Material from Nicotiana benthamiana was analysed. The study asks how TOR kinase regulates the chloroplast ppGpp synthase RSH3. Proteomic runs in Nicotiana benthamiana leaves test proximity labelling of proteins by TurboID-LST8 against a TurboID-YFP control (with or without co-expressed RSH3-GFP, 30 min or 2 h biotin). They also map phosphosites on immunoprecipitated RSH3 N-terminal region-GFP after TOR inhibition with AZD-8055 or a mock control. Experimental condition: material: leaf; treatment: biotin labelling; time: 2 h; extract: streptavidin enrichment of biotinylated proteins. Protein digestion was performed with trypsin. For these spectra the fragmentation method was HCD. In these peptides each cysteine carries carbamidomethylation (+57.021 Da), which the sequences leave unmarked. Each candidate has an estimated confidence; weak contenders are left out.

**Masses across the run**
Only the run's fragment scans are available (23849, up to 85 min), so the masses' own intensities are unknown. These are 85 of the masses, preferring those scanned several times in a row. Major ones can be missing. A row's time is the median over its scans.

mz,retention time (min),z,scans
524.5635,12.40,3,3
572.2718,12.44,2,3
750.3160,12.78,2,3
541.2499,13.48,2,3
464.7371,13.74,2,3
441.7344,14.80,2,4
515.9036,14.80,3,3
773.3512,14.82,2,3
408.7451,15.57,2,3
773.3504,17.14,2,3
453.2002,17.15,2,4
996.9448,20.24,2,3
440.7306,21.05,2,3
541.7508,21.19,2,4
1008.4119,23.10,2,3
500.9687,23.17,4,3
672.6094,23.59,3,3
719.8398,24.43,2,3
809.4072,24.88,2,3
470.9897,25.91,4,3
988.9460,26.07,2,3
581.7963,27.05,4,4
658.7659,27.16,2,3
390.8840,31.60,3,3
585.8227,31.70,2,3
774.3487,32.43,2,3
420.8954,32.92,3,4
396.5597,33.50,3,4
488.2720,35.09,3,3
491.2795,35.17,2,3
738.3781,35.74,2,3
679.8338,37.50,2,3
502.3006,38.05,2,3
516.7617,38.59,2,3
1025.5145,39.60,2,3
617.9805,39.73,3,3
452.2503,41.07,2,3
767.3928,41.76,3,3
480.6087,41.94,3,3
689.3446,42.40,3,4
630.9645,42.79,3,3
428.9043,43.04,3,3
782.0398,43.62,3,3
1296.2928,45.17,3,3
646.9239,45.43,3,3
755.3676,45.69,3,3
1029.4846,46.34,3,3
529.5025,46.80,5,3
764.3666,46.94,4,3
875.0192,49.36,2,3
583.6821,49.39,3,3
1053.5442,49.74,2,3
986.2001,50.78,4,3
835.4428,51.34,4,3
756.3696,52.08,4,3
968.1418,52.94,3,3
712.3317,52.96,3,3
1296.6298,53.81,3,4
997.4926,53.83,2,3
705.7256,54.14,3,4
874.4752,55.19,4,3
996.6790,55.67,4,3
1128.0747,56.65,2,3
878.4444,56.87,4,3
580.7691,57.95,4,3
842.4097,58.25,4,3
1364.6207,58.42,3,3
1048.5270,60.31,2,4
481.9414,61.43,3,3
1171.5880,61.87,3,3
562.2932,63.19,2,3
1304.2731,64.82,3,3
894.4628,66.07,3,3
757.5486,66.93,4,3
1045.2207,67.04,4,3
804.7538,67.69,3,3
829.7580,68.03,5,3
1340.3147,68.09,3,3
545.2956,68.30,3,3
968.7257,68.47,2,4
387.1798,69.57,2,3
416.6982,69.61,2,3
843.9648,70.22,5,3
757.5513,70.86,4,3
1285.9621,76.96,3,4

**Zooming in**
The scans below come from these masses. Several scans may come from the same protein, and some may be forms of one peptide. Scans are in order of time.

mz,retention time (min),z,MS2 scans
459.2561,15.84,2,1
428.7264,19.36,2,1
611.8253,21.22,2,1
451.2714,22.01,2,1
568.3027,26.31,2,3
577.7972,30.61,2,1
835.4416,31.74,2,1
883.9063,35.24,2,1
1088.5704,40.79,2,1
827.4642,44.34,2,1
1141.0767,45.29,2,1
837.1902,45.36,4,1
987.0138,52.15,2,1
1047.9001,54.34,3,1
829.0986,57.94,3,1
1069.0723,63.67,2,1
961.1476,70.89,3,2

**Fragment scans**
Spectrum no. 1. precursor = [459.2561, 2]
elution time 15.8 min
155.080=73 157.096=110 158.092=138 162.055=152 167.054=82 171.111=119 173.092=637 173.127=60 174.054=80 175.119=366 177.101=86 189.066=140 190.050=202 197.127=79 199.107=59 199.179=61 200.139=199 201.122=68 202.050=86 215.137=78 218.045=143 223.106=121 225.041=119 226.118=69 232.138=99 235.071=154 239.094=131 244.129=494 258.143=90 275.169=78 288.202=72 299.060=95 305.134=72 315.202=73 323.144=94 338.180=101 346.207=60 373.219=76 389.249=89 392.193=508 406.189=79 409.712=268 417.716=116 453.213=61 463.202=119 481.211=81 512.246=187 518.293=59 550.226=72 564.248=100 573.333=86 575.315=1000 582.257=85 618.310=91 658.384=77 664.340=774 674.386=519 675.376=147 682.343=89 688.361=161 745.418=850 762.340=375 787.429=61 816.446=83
Assignments: 175.119 (y1) | 389.249 (y3) | 518.293 (y4) | 575.315 (y5) | 674.386 (y6) | 745.418 (y7) | 373.219 (y7^2) | 816.446 (y8) | 173.092 (b2) | 244.129 (b3) | 158.092 (y1-NH3) | 155.080 (b2-H2O) | 226.118 (b3-H2O)
Potential peptides: {"TAAVGEITR": "99%"}
From: a variant or close relative of Voltage-dependent anion-selective channel protein (LOC107826311, A0A1S4D5S3, Nicotiana tabacum)

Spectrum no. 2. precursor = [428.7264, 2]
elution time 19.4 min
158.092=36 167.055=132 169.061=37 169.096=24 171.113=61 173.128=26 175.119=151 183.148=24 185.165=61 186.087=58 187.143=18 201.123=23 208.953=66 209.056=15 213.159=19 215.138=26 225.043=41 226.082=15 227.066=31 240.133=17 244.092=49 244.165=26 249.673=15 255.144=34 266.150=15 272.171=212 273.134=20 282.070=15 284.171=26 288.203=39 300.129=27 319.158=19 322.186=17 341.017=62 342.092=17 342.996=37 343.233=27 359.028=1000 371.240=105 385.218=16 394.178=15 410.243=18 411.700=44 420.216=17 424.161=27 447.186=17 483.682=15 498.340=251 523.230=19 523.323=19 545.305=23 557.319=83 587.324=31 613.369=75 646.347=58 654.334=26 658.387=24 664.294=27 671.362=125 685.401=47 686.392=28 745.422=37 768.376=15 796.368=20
Assignments: 175.119 (y1) | 272.171 (y2) | 371.240 (y3) | 557.319 (y4) | 671.362 (y5) | 186.087 (b2) | 300.129 (b3) | 255.144 (y2-NH3) | 654.334 (y5-NH3) | 768.376 (y6-NH3) | 169.061 (b2-NH3) | 158.092 (a2)
Potential peptides: {"ANNWVPR": "99%"}
From: Eukaryotic translation initiation factor isoform 4G-1-like isoform X1 (LOC104244756, A0A1U7YH21, Nicotiana sylvestris)

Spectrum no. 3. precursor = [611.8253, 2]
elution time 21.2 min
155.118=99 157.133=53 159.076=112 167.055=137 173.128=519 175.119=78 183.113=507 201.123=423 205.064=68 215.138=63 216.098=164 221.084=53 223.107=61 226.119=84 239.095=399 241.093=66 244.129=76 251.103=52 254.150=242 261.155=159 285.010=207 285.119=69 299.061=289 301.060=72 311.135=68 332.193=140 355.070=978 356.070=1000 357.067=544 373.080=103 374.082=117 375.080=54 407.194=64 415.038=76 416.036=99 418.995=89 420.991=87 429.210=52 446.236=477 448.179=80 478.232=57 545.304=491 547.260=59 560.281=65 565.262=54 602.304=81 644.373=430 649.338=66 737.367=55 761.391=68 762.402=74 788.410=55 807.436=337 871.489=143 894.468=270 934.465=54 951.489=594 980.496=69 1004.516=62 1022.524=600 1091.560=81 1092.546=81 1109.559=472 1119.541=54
Assignments: 261.155 (y2) | 332.193 (y3) | 446.236 (y4) | 545.304 (y5) | 644.373 (y6) | 807.436 (y7) | 894.468 (y8) | 951.489 (y9) | 1022.524 (y10) | 1109.559 (y11) | 201.123 (b2) | 244.129 (y2-NH3) | 429.210 (y4-NH3) | 934.465 (y9-NH3) | 1004.516 (y10-H2O) | 183.113 (b2-H2O) | 254.150 (b3-H2O) | 173.128 (a2) | 159.076 (int SA) | 216.098 (int SAG) | 223.107 (int SY-CO) | 251.103 (int SY) | 407.194 (int GSYV)
Potential peptides: {"LSAGSYVVNANK": "99%"}
From: Elongation factor G, chloroplastic (LOC104240659, A0A1U7XP58, Nicotiana sylvestris)

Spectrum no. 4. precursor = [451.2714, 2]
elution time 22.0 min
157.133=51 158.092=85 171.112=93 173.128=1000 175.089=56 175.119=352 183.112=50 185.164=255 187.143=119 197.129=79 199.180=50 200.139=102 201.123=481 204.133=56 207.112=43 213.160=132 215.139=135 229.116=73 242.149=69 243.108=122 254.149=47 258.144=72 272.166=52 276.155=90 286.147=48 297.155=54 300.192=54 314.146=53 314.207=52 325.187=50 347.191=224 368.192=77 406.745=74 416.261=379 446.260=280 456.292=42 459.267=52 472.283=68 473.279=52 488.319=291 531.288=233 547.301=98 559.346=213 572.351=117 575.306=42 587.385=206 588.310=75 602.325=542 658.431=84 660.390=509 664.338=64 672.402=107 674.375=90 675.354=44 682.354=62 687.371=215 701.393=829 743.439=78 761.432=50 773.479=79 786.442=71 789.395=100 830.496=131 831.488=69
Assignments: 276.155 (y2) | 347.191 (y3) | 446.260 (y4) | 559.346 (y5) | 660.390 (y6) | 773.479 (y7) | 830.496 (y8) | 242.149 (b3) | 258.144 (y2-H2O) | 406.745 (y8-H2O^2) | 325.187 (b4-H2O)
Potential peptides: {"AGLTIVAEK": "99%"}
From: Glucose-1-phosphate adenylyltransferase (LOC104215019, A0A1U7VDM6, Nicotiana sylvestris)
Probable co-eluting peptide: IVVELNGR (2+), giving 175.119 (y1) | 213.160 (b2) | 459.267 (y4) | 588.310 (y5) | 687.371 (y6) | 786.442 (y7)

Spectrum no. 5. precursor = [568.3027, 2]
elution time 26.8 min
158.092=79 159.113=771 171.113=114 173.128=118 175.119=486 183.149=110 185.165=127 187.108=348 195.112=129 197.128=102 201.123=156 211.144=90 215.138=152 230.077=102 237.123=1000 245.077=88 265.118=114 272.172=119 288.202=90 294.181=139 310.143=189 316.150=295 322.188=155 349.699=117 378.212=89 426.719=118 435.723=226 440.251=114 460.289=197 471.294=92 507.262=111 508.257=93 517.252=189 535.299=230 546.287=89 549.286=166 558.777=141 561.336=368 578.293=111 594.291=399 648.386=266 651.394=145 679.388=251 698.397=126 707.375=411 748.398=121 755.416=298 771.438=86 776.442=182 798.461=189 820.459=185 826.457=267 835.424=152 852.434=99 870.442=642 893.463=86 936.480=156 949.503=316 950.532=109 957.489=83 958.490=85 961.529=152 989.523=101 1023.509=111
Assignments: 507.262 (y4) | 594.291 (y5) | 707.375 (y6) | 820.459 (y7) | 949.503 (y8) | 187.108 (b2) | 316.150 (b3) | 159.113 (a2)
Potential peptides: {"SVEIISSCLK": "99%"}
From: a variant or close relative of Pyruvate kinase (LOC104235091, A0A1U7X4P6, Nicotiana sylvestris)
Probable co-eluting peptide: GGDEQLNVFR (2+), giving 175.119 (y1) | 230.077 (b3) | 322.188 (y2) | 535.299 (y4) | 648.386 (y5) | 776.442 (y6)

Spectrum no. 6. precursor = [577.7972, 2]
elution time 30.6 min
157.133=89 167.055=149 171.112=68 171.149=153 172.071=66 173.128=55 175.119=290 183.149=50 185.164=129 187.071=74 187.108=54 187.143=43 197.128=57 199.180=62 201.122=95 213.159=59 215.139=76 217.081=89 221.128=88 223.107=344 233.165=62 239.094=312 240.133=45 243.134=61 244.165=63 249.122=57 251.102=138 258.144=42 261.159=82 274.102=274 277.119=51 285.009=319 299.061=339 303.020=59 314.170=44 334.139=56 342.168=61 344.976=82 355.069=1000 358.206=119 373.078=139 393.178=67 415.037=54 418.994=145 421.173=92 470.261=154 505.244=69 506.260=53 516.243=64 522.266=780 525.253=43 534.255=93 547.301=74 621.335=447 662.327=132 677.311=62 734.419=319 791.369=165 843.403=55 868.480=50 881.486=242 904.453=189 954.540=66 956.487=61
Assignments: 175.119 (y1) | 522.266 (y4) | 621.335 (y5) | 734.419 (y6) | 881.486 (y7) | 274.102 (b3) | 421.173 (b4) | 534.255 (b5) | 505.244 (y4-NH3) | 516.243 (b5-H2O) | 393.178 (a4) | 506.260 (a5) | 334.139 (int GEF)
Potential peptides: {"SGEFLVPSYR": "99%"}
From: Oxygen-evolving enhancer protein 1, chloroplastic (psbO1, I0B7J1, Nicotiana benthamiana)

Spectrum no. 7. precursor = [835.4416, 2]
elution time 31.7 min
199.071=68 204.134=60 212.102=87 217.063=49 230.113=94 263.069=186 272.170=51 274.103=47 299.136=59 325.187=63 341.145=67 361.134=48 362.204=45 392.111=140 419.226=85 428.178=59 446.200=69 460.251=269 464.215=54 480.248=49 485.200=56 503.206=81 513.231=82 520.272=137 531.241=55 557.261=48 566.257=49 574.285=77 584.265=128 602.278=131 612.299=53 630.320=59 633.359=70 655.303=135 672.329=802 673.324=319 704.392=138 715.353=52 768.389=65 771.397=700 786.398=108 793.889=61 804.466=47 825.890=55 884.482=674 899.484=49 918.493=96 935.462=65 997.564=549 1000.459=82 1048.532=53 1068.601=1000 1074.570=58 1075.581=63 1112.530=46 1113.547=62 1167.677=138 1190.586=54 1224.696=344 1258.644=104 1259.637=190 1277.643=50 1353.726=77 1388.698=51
Assignments: 272.170 (y2) | 460.251 (y4) | 672.329 (y6) | 771.397 (y7) | 884.482 (y8) | 997.564 (y9) | 1068.601 (y10) | 1167.677 (y11) | 1224.696 (y12) | 1353.726 (y13) | 230.113 (b3) | 503.206 (b6) | 602.278 (b7) | 786.398 (b9) | 899.484 (b10) | 557.261 (y5-H2O) | 212.102 (b3-H2O) | 299.136 (b4-H2O) | 428.178 (b5-H2O) | 485.200 (b6-H2O) | 584.265 (b7-H2O) | 655.303 (b8-H2O) | 768.389 (b9-H2O) | 574.285 (a7) | 274.103 (int SEG) | 361.134 (int SSEG)
Potential peptides: {"AASSEGVALIVPDTSPR": "99%"}
From: S-formylglutathione hydrolase (LOC104217807, A0A1U7VVK9, Nicotiana sylvestris)

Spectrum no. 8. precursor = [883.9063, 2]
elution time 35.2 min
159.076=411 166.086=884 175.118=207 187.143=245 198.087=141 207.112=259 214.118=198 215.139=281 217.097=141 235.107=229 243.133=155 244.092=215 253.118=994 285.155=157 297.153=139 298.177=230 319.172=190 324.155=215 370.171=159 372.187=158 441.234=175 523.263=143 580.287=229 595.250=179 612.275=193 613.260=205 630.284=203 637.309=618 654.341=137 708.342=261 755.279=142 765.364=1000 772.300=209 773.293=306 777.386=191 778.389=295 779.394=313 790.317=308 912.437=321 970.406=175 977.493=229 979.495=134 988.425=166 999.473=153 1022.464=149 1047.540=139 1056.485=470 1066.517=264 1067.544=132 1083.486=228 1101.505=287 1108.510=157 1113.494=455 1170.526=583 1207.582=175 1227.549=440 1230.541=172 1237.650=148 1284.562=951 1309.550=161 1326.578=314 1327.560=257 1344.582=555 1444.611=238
Assignments: 166.086 (y1) | 253.118 (y2) | 324.155 (y3) | 779.394 (y8) | 977.493 (y10) | 159.076 (b2) | 630.284 (b7) | 790.317 (b8) | 1101.505 (b11) | 1230.541 (b12) | 1344.582 (b14) | 235.107 (y2-H2O) | 198.087 (b3-H2O) | 370.171 (b5-H2O) | 612.275 (b7-H2O) | 613.260 (b7-NH3) | 772.300 (b8-H2O) | 773.293 (b8-NH3) | 970.406 (b10-H2O) | 1083.486 (b11-H2O) | 1326.578 (b14-H2O) | 1327.560 (b14-NH3) | 214.118 (int GGV) | 244.092 (int EGG) | 285.155 (int GGVA) | 441.234 (int PTIE)
Potential peptides: {"GTGTANQCPTIEGGVASF": "99%"}
From: Oxygen-evolving enhancer protein 1, chloroplastic (psbO1, I0B7J1, Nicotiana benthamiana)

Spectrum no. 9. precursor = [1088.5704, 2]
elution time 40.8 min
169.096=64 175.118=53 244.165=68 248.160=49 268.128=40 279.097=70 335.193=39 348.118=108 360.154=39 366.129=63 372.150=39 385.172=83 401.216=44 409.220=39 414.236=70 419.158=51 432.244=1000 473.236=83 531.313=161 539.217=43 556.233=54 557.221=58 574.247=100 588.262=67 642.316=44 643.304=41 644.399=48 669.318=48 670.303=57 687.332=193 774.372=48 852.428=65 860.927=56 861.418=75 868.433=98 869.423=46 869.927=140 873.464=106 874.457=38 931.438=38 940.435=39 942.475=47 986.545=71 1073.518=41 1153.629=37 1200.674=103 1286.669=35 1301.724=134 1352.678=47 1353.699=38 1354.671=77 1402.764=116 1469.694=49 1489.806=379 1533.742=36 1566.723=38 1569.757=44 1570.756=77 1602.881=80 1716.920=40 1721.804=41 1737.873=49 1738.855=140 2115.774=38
Assignments: 248.160 (y2) | 335.193 (y3) | 432.244 (y4) | 531.313 (y5) | 644.399 (y6) | 873.464 (y8) | 986.545 (y9) | 1200.674 (y11) | 1301.724 (y12) | 1402.764 (y13) | 1489.806 (y14) | 1602.881 (y15) | 1716.920 (y16) | 574.247 (b6) | 687.332 (b7) | 774.372 (b8) | 414.236 (y4-H2O) | 556.233 (b6-H2O) | 557.221 (b6-NH3) | 669.318 (b7-H2O) | 670.303 (b7-NH3) | 1286.669 (b13-NH3)
Potential peptides: {"VDTGSNISTTLTLNDIVPSTK": "99%"}
From: Voltage-dependent anion-selective channel protein (LOC107826311, A0A1S4D5S3, Nicotiana tabacum)

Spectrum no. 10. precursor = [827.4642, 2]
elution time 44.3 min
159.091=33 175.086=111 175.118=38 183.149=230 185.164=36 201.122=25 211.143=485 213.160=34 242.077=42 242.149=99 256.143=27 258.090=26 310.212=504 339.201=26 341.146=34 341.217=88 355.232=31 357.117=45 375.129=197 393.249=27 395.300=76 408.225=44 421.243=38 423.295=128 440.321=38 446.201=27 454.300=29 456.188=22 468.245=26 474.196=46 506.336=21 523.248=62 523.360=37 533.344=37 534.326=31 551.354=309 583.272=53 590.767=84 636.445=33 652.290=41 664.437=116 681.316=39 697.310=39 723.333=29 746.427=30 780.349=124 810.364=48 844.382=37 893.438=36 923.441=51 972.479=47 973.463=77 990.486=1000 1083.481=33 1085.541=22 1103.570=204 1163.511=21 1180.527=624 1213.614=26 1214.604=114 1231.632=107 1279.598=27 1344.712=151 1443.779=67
Assignments: 408.225 (y3) | 523.248 (y4) | 652.290 (y5) | 723.333 (y6) | 780.349 (y7) | 893.438 (y8) | 990.486 (y9) | 1103.570 (y10) | 1231.632 (y11) | 1344.712 (y12) | 1443.779 (y13) | 211.143 (b2) | 310.212 (b3) | 423.295 (b4) | 551.354 (b5) | 664.437 (b6) | 972.479 (y9-H2O) | 973.463 (y9-NH3) | 1213.614 (y11-H2O) | 1214.604 (y11-NH3) | 533.344 (b5-H2O) | 534.326 (b5-NH3) | 183.149 (a2) | 395.300 (a4) | 523.360 (a5) | 636.445 (a6) | 185.164 (int LV-CO) | 213.160 (int LV) | 242.149 (int IQ) | 339.201 (int QIP) | 341.217 (int VIQ) | 355.232 (int IQI) | 454.300 (int LVIQ) | 468.245 (int PIGAE) | 583.272 (int PIGAED)
Potential peptides: {"PLVIQIPIGAEDNFK": "99%"}
From: Elongation factor G, chloroplastic (LOC104240659, A0A1U7XP58, Nicotiana sylvestris)

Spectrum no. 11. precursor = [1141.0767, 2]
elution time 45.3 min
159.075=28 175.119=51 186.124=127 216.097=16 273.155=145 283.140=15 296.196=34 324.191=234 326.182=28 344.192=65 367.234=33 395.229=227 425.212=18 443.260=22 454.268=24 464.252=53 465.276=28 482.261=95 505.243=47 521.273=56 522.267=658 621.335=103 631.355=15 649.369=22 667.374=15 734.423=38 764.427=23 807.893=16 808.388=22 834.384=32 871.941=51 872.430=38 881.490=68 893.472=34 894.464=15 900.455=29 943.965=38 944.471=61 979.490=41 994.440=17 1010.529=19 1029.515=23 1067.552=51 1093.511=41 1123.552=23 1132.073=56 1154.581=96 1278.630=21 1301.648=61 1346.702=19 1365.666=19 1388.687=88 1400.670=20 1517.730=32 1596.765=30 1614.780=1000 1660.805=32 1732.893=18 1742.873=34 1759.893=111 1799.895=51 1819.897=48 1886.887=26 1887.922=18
Relative to scan 6, this peptide measures about 1126.56 Da heavier. Recurring here: that scan's y1, y4, y5, y6 and y7. Moved by the same mass: that scan's b3 to 1400.670 (b14 here), b5 to 1660.805 (b16 here).
Assignments: 175.119 (y1) | 425.212 (y3) | 522.267 (y4) | 621.335 (y5) | 734.423 (y6) | 881.490 (y7) | 1010.529 (y8) | 1067.552 (y9) | 1154.581 (y10) | 1301.648 (y11) | 1388.687 (y12) | 1517.730 (y13) | 1614.780 (y14) | 807.893 (y14^2) | 1742.873 (y15) | 871.941 (y15^2) | 1799.895 (y16) | 900.455 (y16^2) | 943.965 (y17^2) | 979.490 (y18^2) | 324.191 (b3) | 395.229 (b4) | 482.261 (b5) | 667.374 (b7) | 764.427 (b8) | 893.472 (b9) | 1400.670 (b14) | 1660.805 (b16) | 1759.893 (b17) | 505.243 (y4-NH3) | 1596.765 (y14-H2O) | 464.252 (b5-H2O) | 521.273 (b6-H2O) | 649.369 (b7-H2O) | 296.196 (a3) | 367.234 (a4) | 454.268 (a5) | 1132.073 (parent-H2O^2) | 159.075 (int AS) | 186.124 (int GK) | 216.097 (int ASG) | 273.155 (int SGK) | 344.192 (int ASGK) | 808.388 (y14^2 iso1) | 944.471 (y17^2 iso1)
Potential peptides: {"[-17.0265]-QLVASGKPESFSGEFLVPSYR": "99%"}
From: Oxygen-evolving enhancer protein 1, chloroplastic (psbO1, I0B7J1, Nicotiana benthamiana)

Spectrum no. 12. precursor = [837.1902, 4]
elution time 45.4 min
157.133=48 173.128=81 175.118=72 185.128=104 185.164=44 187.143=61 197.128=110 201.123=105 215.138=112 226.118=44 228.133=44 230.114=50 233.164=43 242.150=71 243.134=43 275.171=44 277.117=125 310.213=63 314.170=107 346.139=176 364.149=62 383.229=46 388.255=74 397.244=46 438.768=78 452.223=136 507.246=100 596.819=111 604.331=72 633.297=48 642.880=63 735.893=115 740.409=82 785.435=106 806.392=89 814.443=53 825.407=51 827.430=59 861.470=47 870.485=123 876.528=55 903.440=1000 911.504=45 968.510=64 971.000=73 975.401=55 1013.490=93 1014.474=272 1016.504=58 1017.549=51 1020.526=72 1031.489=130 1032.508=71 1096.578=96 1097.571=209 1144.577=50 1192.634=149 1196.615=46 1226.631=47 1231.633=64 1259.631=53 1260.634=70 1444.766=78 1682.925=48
Assignments: 275.171 (y3) | 388.255 (y4) | 604.331 (y6) | 806.392 (y8) | 903.440 (y9) | 452.223 (y9^2) | 1031.489 (y10) | 1144.577 (y11) | 1231.633 (y12) | 215.138 (b2) | 735.893 (b14^2) | 785.435 (b15^2) | 1682.925 (b16) | 870.485 (b17^2) | 201.123 (y2-NH3) | 1013.490 (y10-H2O) | 1014.474 (y10-NH3) | 507.246 (y10-H2O^2) | 197.128 (b2-H2O) | 310.213 (b3-H2O) | 397.244 (b4-H2O) | 861.470 (b17-H2O^2) | 911.504 (b18-NH3^2) | 187.143 (a2) | 226.118 (int PQ) | 230.114 (int TQ) | 242.150 (int IQ) | 277.117 (int FE) | 346.139 (int FES-H2O) | 364.149 (int FES)
Potential peptides: {"ITLSVTQSKPQTGEVIGVFESIQPSDTDLGAK": "90%"}
From: a variant or close relative of Oxygen-evolving enhancer protein 1, chloroplastic (psbO1, I0B7J1, Nicotiana benthamiana)

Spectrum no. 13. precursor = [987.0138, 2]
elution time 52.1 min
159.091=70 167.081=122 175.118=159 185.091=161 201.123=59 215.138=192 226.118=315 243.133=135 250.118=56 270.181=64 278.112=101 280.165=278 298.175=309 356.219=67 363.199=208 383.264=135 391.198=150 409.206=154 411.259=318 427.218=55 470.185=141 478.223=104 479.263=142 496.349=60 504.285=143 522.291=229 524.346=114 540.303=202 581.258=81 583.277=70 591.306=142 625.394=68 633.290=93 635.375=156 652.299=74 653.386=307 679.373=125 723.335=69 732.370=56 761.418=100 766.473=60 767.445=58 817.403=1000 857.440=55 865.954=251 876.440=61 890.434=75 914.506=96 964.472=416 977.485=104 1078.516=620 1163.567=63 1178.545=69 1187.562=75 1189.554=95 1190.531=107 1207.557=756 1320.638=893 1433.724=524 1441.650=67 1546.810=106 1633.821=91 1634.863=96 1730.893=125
Assignments: 175.118 (y1) | 363.199 (y3) | 478.223 (y4) | 591.306 (y5) | 817.403 (y7) | 964.472 (y8) | 1078.516 (y9) | 1207.557 (y10) | 1320.638 (y11) | 1433.724 (y12) | 1546.810 (y13) | 1730.893 (y15) | 865.954 (y15^2) | 243.133 (b2) | 427.218 (b4) | 540.303 (b5) | 653.386 (b6) | 766.473 (b7) | 1189.554 (y10-H2O) | 1190.531 (y10-NH3) | 857.440 (y15-NH3^2) | 409.206 (b4-H2O) | 522.291 (b5-H2O) | 635.375 (b6-H2O) | 215.138 (a2) | 625.394 (a6) | 185.091 (int P[+15.9949]A) | 298.175 (int LP[+15.9949]A) | 356.219 (int LLE) | 411.259 (int LP[+15.9949]AL) | 524.346 (int P[+15.9949]ALLL)
Potential peptides: {"ELP[+15.9949]ALLLENFPELDTSR": "70%"}
From: S-formylglutathione hydrolase (LOC104217807, A0A1U7VVK9, Nicotiana sylvestris), if the peptide is right

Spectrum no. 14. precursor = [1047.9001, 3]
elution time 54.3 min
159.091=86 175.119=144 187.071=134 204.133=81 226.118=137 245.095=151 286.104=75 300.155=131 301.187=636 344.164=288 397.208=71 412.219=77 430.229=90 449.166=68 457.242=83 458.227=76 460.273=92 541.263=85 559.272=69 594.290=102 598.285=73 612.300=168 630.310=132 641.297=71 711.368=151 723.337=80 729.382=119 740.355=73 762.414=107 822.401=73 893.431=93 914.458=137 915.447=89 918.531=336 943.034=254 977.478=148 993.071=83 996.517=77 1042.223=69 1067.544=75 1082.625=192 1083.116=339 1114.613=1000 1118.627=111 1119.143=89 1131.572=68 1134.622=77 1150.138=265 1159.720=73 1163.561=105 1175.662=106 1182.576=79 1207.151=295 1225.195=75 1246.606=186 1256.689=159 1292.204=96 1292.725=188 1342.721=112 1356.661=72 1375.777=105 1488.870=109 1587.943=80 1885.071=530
Assignments: 460.273 (y4) | 918.531 (y8) | 1159.720 (y10) | 1375.777 (y12) | 1488.870 (y13) | 1587.943 (y14) | 1885.071 (y17) | 943.034 (y17^2) | 1114.613 (y20^2) | 1150.138 (y21^2) | 1207.151 (y22^2) | 1256.689 (y23^2) | 1292.204 (y24^2) | 1342.721 (y25^2) | 187.071 (b2) | 300.155 (b3) | 458.227 (b5) | 559.272 (b6) | 630.310 (b7) | 729.382 (b8) | 914.458 (b10) | 541.263 (b6-H2O) | 612.300 (b7-H2O) | 711.368 (b8-H2O) | 430.229 (a5) | 1042.223 (parent-NH3^3) | 245.095 (int PM[+15.9949]) | 344.164 (int PM[+15.9949]V) | 397.208 (int VPAE) | 641.297 (int PM[+15.9949]VPAE)
Potential peptides: {"GELSATAVNAPM[+15.9949]VPAEVLSELKPYVVLAEK": "99%"}
From: D-3-phosphoglycerate dehydrogenase (LOC104210880, A0A1U7UZI5, Nicotiana sylvestris)

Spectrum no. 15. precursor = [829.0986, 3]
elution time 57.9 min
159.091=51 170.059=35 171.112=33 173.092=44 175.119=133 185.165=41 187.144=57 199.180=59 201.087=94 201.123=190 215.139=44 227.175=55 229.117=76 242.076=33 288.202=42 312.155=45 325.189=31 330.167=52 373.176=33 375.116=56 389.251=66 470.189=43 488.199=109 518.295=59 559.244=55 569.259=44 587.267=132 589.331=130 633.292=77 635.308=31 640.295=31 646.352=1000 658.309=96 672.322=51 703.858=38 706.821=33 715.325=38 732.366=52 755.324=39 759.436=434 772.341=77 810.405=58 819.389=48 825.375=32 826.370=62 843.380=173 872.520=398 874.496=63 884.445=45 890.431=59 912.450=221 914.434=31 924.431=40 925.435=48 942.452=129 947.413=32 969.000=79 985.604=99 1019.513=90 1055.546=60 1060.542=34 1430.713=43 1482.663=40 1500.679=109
Assignments: 175.119 (y1) | 288.202 (y2) | 389.251 (y3) | 518.295 (y4) | 589.331 (y5) | 646.352 (y6) | 759.436 (y7) | 872.520 (y8) | 985.604 (y9) | 201.087 (b2) | 488.199 (b5) | 587.267 (b6) | 658.309 (b7) | 772.341 (b8) | 843.380 (b9) | 942.452 (b10) | 1055.546 (b11) | 1500.679 (b16) | 470.189 (b5-H2O) | 569.259 (b6-H2O) | 640.295 (b7-H2O) | 755.324 (b8-NH3) | 825.375 (b9-H2O) | 1482.663 (b16-H2O) | 173.092 (a2) | 171.112 (int VA) | 187.144 (int TL-CO) | 199.180 (int IL-CO) | 201.123 (int LD-CO) | 215.139 (int TL) | 227.175 (int IL) | 229.117 (int LD) | 375.116 (int DGSD)
Potential peptides: {"AEATDVANAVLDGSDAILLGAETLR": "99%"}
From: Pyruvate kinase (LOC104235091, A0A1U7X4P6, Nicotiana sylvestris)

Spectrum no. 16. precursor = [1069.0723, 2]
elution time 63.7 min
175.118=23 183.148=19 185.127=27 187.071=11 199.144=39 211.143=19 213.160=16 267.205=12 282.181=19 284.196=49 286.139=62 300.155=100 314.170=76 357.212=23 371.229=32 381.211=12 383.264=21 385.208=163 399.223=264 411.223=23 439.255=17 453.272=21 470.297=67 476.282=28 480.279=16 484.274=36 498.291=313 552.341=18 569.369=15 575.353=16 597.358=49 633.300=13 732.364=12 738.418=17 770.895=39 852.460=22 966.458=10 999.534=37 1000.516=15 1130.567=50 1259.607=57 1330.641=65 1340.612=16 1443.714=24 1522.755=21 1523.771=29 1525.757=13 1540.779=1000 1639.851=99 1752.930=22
Assignments: 175.118 (y1) | 476.282 (y4) | 575.353 (y5) | 738.418 (y6) | 852.460 (y7) | 999.534 (y8) | 1130.567 (y9) | 1259.607 (y10) | 1330.641 (y11) | 1443.714 (y12) | 1540.779 (y13) | 770.895 (y13^2) | 1639.851 (y14) | 1752.930 (y15) | 199.144 (b2) | 314.170 (b3) | 385.208 (b4) | 498.291 (b5) | 597.358 (b6) | 1522.755 (y13-H2O) | 1523.771 (y13-NH3) | 480.279 (b5-H2O) | 357.212 (a4) | 470.297 (a5) | 569.369 (a6) | 183.148 (int PL-CO) | 185.127 (int AL) | 187.071 (int DA) | 211.143 (int PL) | 213.160 (int LV) | 282.181 (int PLA) | 284.196 (int ALV) | 286.139 (int VDA) | 300.155 (int DAL) | 399.223 (int VDAL) | 411.223 (int PLAE)
Potential peptides: {"VVDALVPLAEMFNYVSTLR": "99%"}
From: Elongation factor G, chloroplastic (LOC104240659, A0A1U7XP58, Nicotiana sylvestris)

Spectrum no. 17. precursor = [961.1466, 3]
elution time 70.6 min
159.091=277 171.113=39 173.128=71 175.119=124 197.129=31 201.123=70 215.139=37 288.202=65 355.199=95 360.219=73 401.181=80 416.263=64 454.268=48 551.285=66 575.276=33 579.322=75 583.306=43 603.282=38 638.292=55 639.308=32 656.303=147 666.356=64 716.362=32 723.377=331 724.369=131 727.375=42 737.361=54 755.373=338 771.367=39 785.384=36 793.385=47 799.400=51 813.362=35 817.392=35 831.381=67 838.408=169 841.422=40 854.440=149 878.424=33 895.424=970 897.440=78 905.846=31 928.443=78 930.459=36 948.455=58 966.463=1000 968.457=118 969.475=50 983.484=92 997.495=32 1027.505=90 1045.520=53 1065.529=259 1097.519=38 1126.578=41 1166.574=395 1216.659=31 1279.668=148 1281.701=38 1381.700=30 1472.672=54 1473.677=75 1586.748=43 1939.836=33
Assignments: nothing assigned
Potential peptides: no confident match

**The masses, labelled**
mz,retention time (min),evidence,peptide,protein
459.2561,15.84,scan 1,TAAVGEITR,a variant or close relative of Voltage-dependent anion-selective channel protein (A0A1S4D5S3)
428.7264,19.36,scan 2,ANNWVPR,Eukaryotic translation initiation factor isoform 4G-1-like isoform X1 (A0A1U7YH21)
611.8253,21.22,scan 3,LSAGSYVVNANK,"Elongation factor G, chloroplastic (A0A1U7XP58)"
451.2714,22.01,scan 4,AGLTIVAEK,Glucose-1-phosphate adenylyltransferase (A0A1U7VDM6)
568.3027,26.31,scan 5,SVEIISSCLK,a variant or close relative of Pyruvate kinase (A0A1U7X4P6)
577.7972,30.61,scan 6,SGEFLVPSYR,psbO1
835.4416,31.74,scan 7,AASSEGVALIVPDTSPR,S-formylglutathione hydrolase (A0A1U7VVK9)
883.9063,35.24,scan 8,GTGTANQCPTIEGGVASF,psbO1
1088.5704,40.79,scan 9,VDTGSNISTTLTLNDIVPSTK,Voltage-dependent anion-selective channel protein (A0A1S4D5S3)
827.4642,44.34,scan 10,PLVIQIPIGAEDNFK,"Elongation factor G, chloroplastic (A0A1U7XP58)"
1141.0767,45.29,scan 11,[-17.0265]-QLVASGKPESFSGEFLVPSYR,psbO1
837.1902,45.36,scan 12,ITLSVTQSKPQTGEVIGVFESIQPSDTDLGAK,a variant or close relative of psbO1
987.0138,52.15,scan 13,ELP[+15.9949]ALLLENFPELDTSR (uncertain),"S-formylglutathione hydrolase (A0A1U7VVK9), if the peptide is right"
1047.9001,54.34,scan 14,GELSATAVNAPM[+15.9949]VPAEVLSELKPYVVLAEK,D-3-phosphoglycerate dehydrogenase (A0A1U7UZI5)
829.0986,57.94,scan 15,AEATDVANAVLDGSDAILLGAETLR,Pyruvate kinase (A0A1U7X4P6)
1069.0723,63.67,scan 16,VVDALVPLAEMFNYVSTLR,"Elongation factor G, chloroplastic (A0A1U7XP58)"
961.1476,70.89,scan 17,unassigned,-

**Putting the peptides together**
- Scans 1 and 9: 2 peptides of Voltage-dependent anion-selective channel protein (LOC107826311, A0A1S4D5S3, Nicotiana tabacum) or of its close relatives.
- Scans 3, 10 and 16: 3 peptides of Elongation factor G, chloroplastic (LOC104240659, A0A1U7XP58, Nicotiana sylvestris). These scans cover residues 246-260, 423-434 and 730-748 of its 784 residues.
- Scans 5 and 15: 2 peptides of Pyruvate kinase (LOC104235091, A0A1U7X4P6, Nicotiana sylvestris) or of its close relatives.
- Scans 6, 8, 11 and 12: 4 peptides of Oxygen-evolving enhancer protein 1, chloroplastic (psbO1, I0B7J1, Nicotiana benthamiana) or of its close relatives.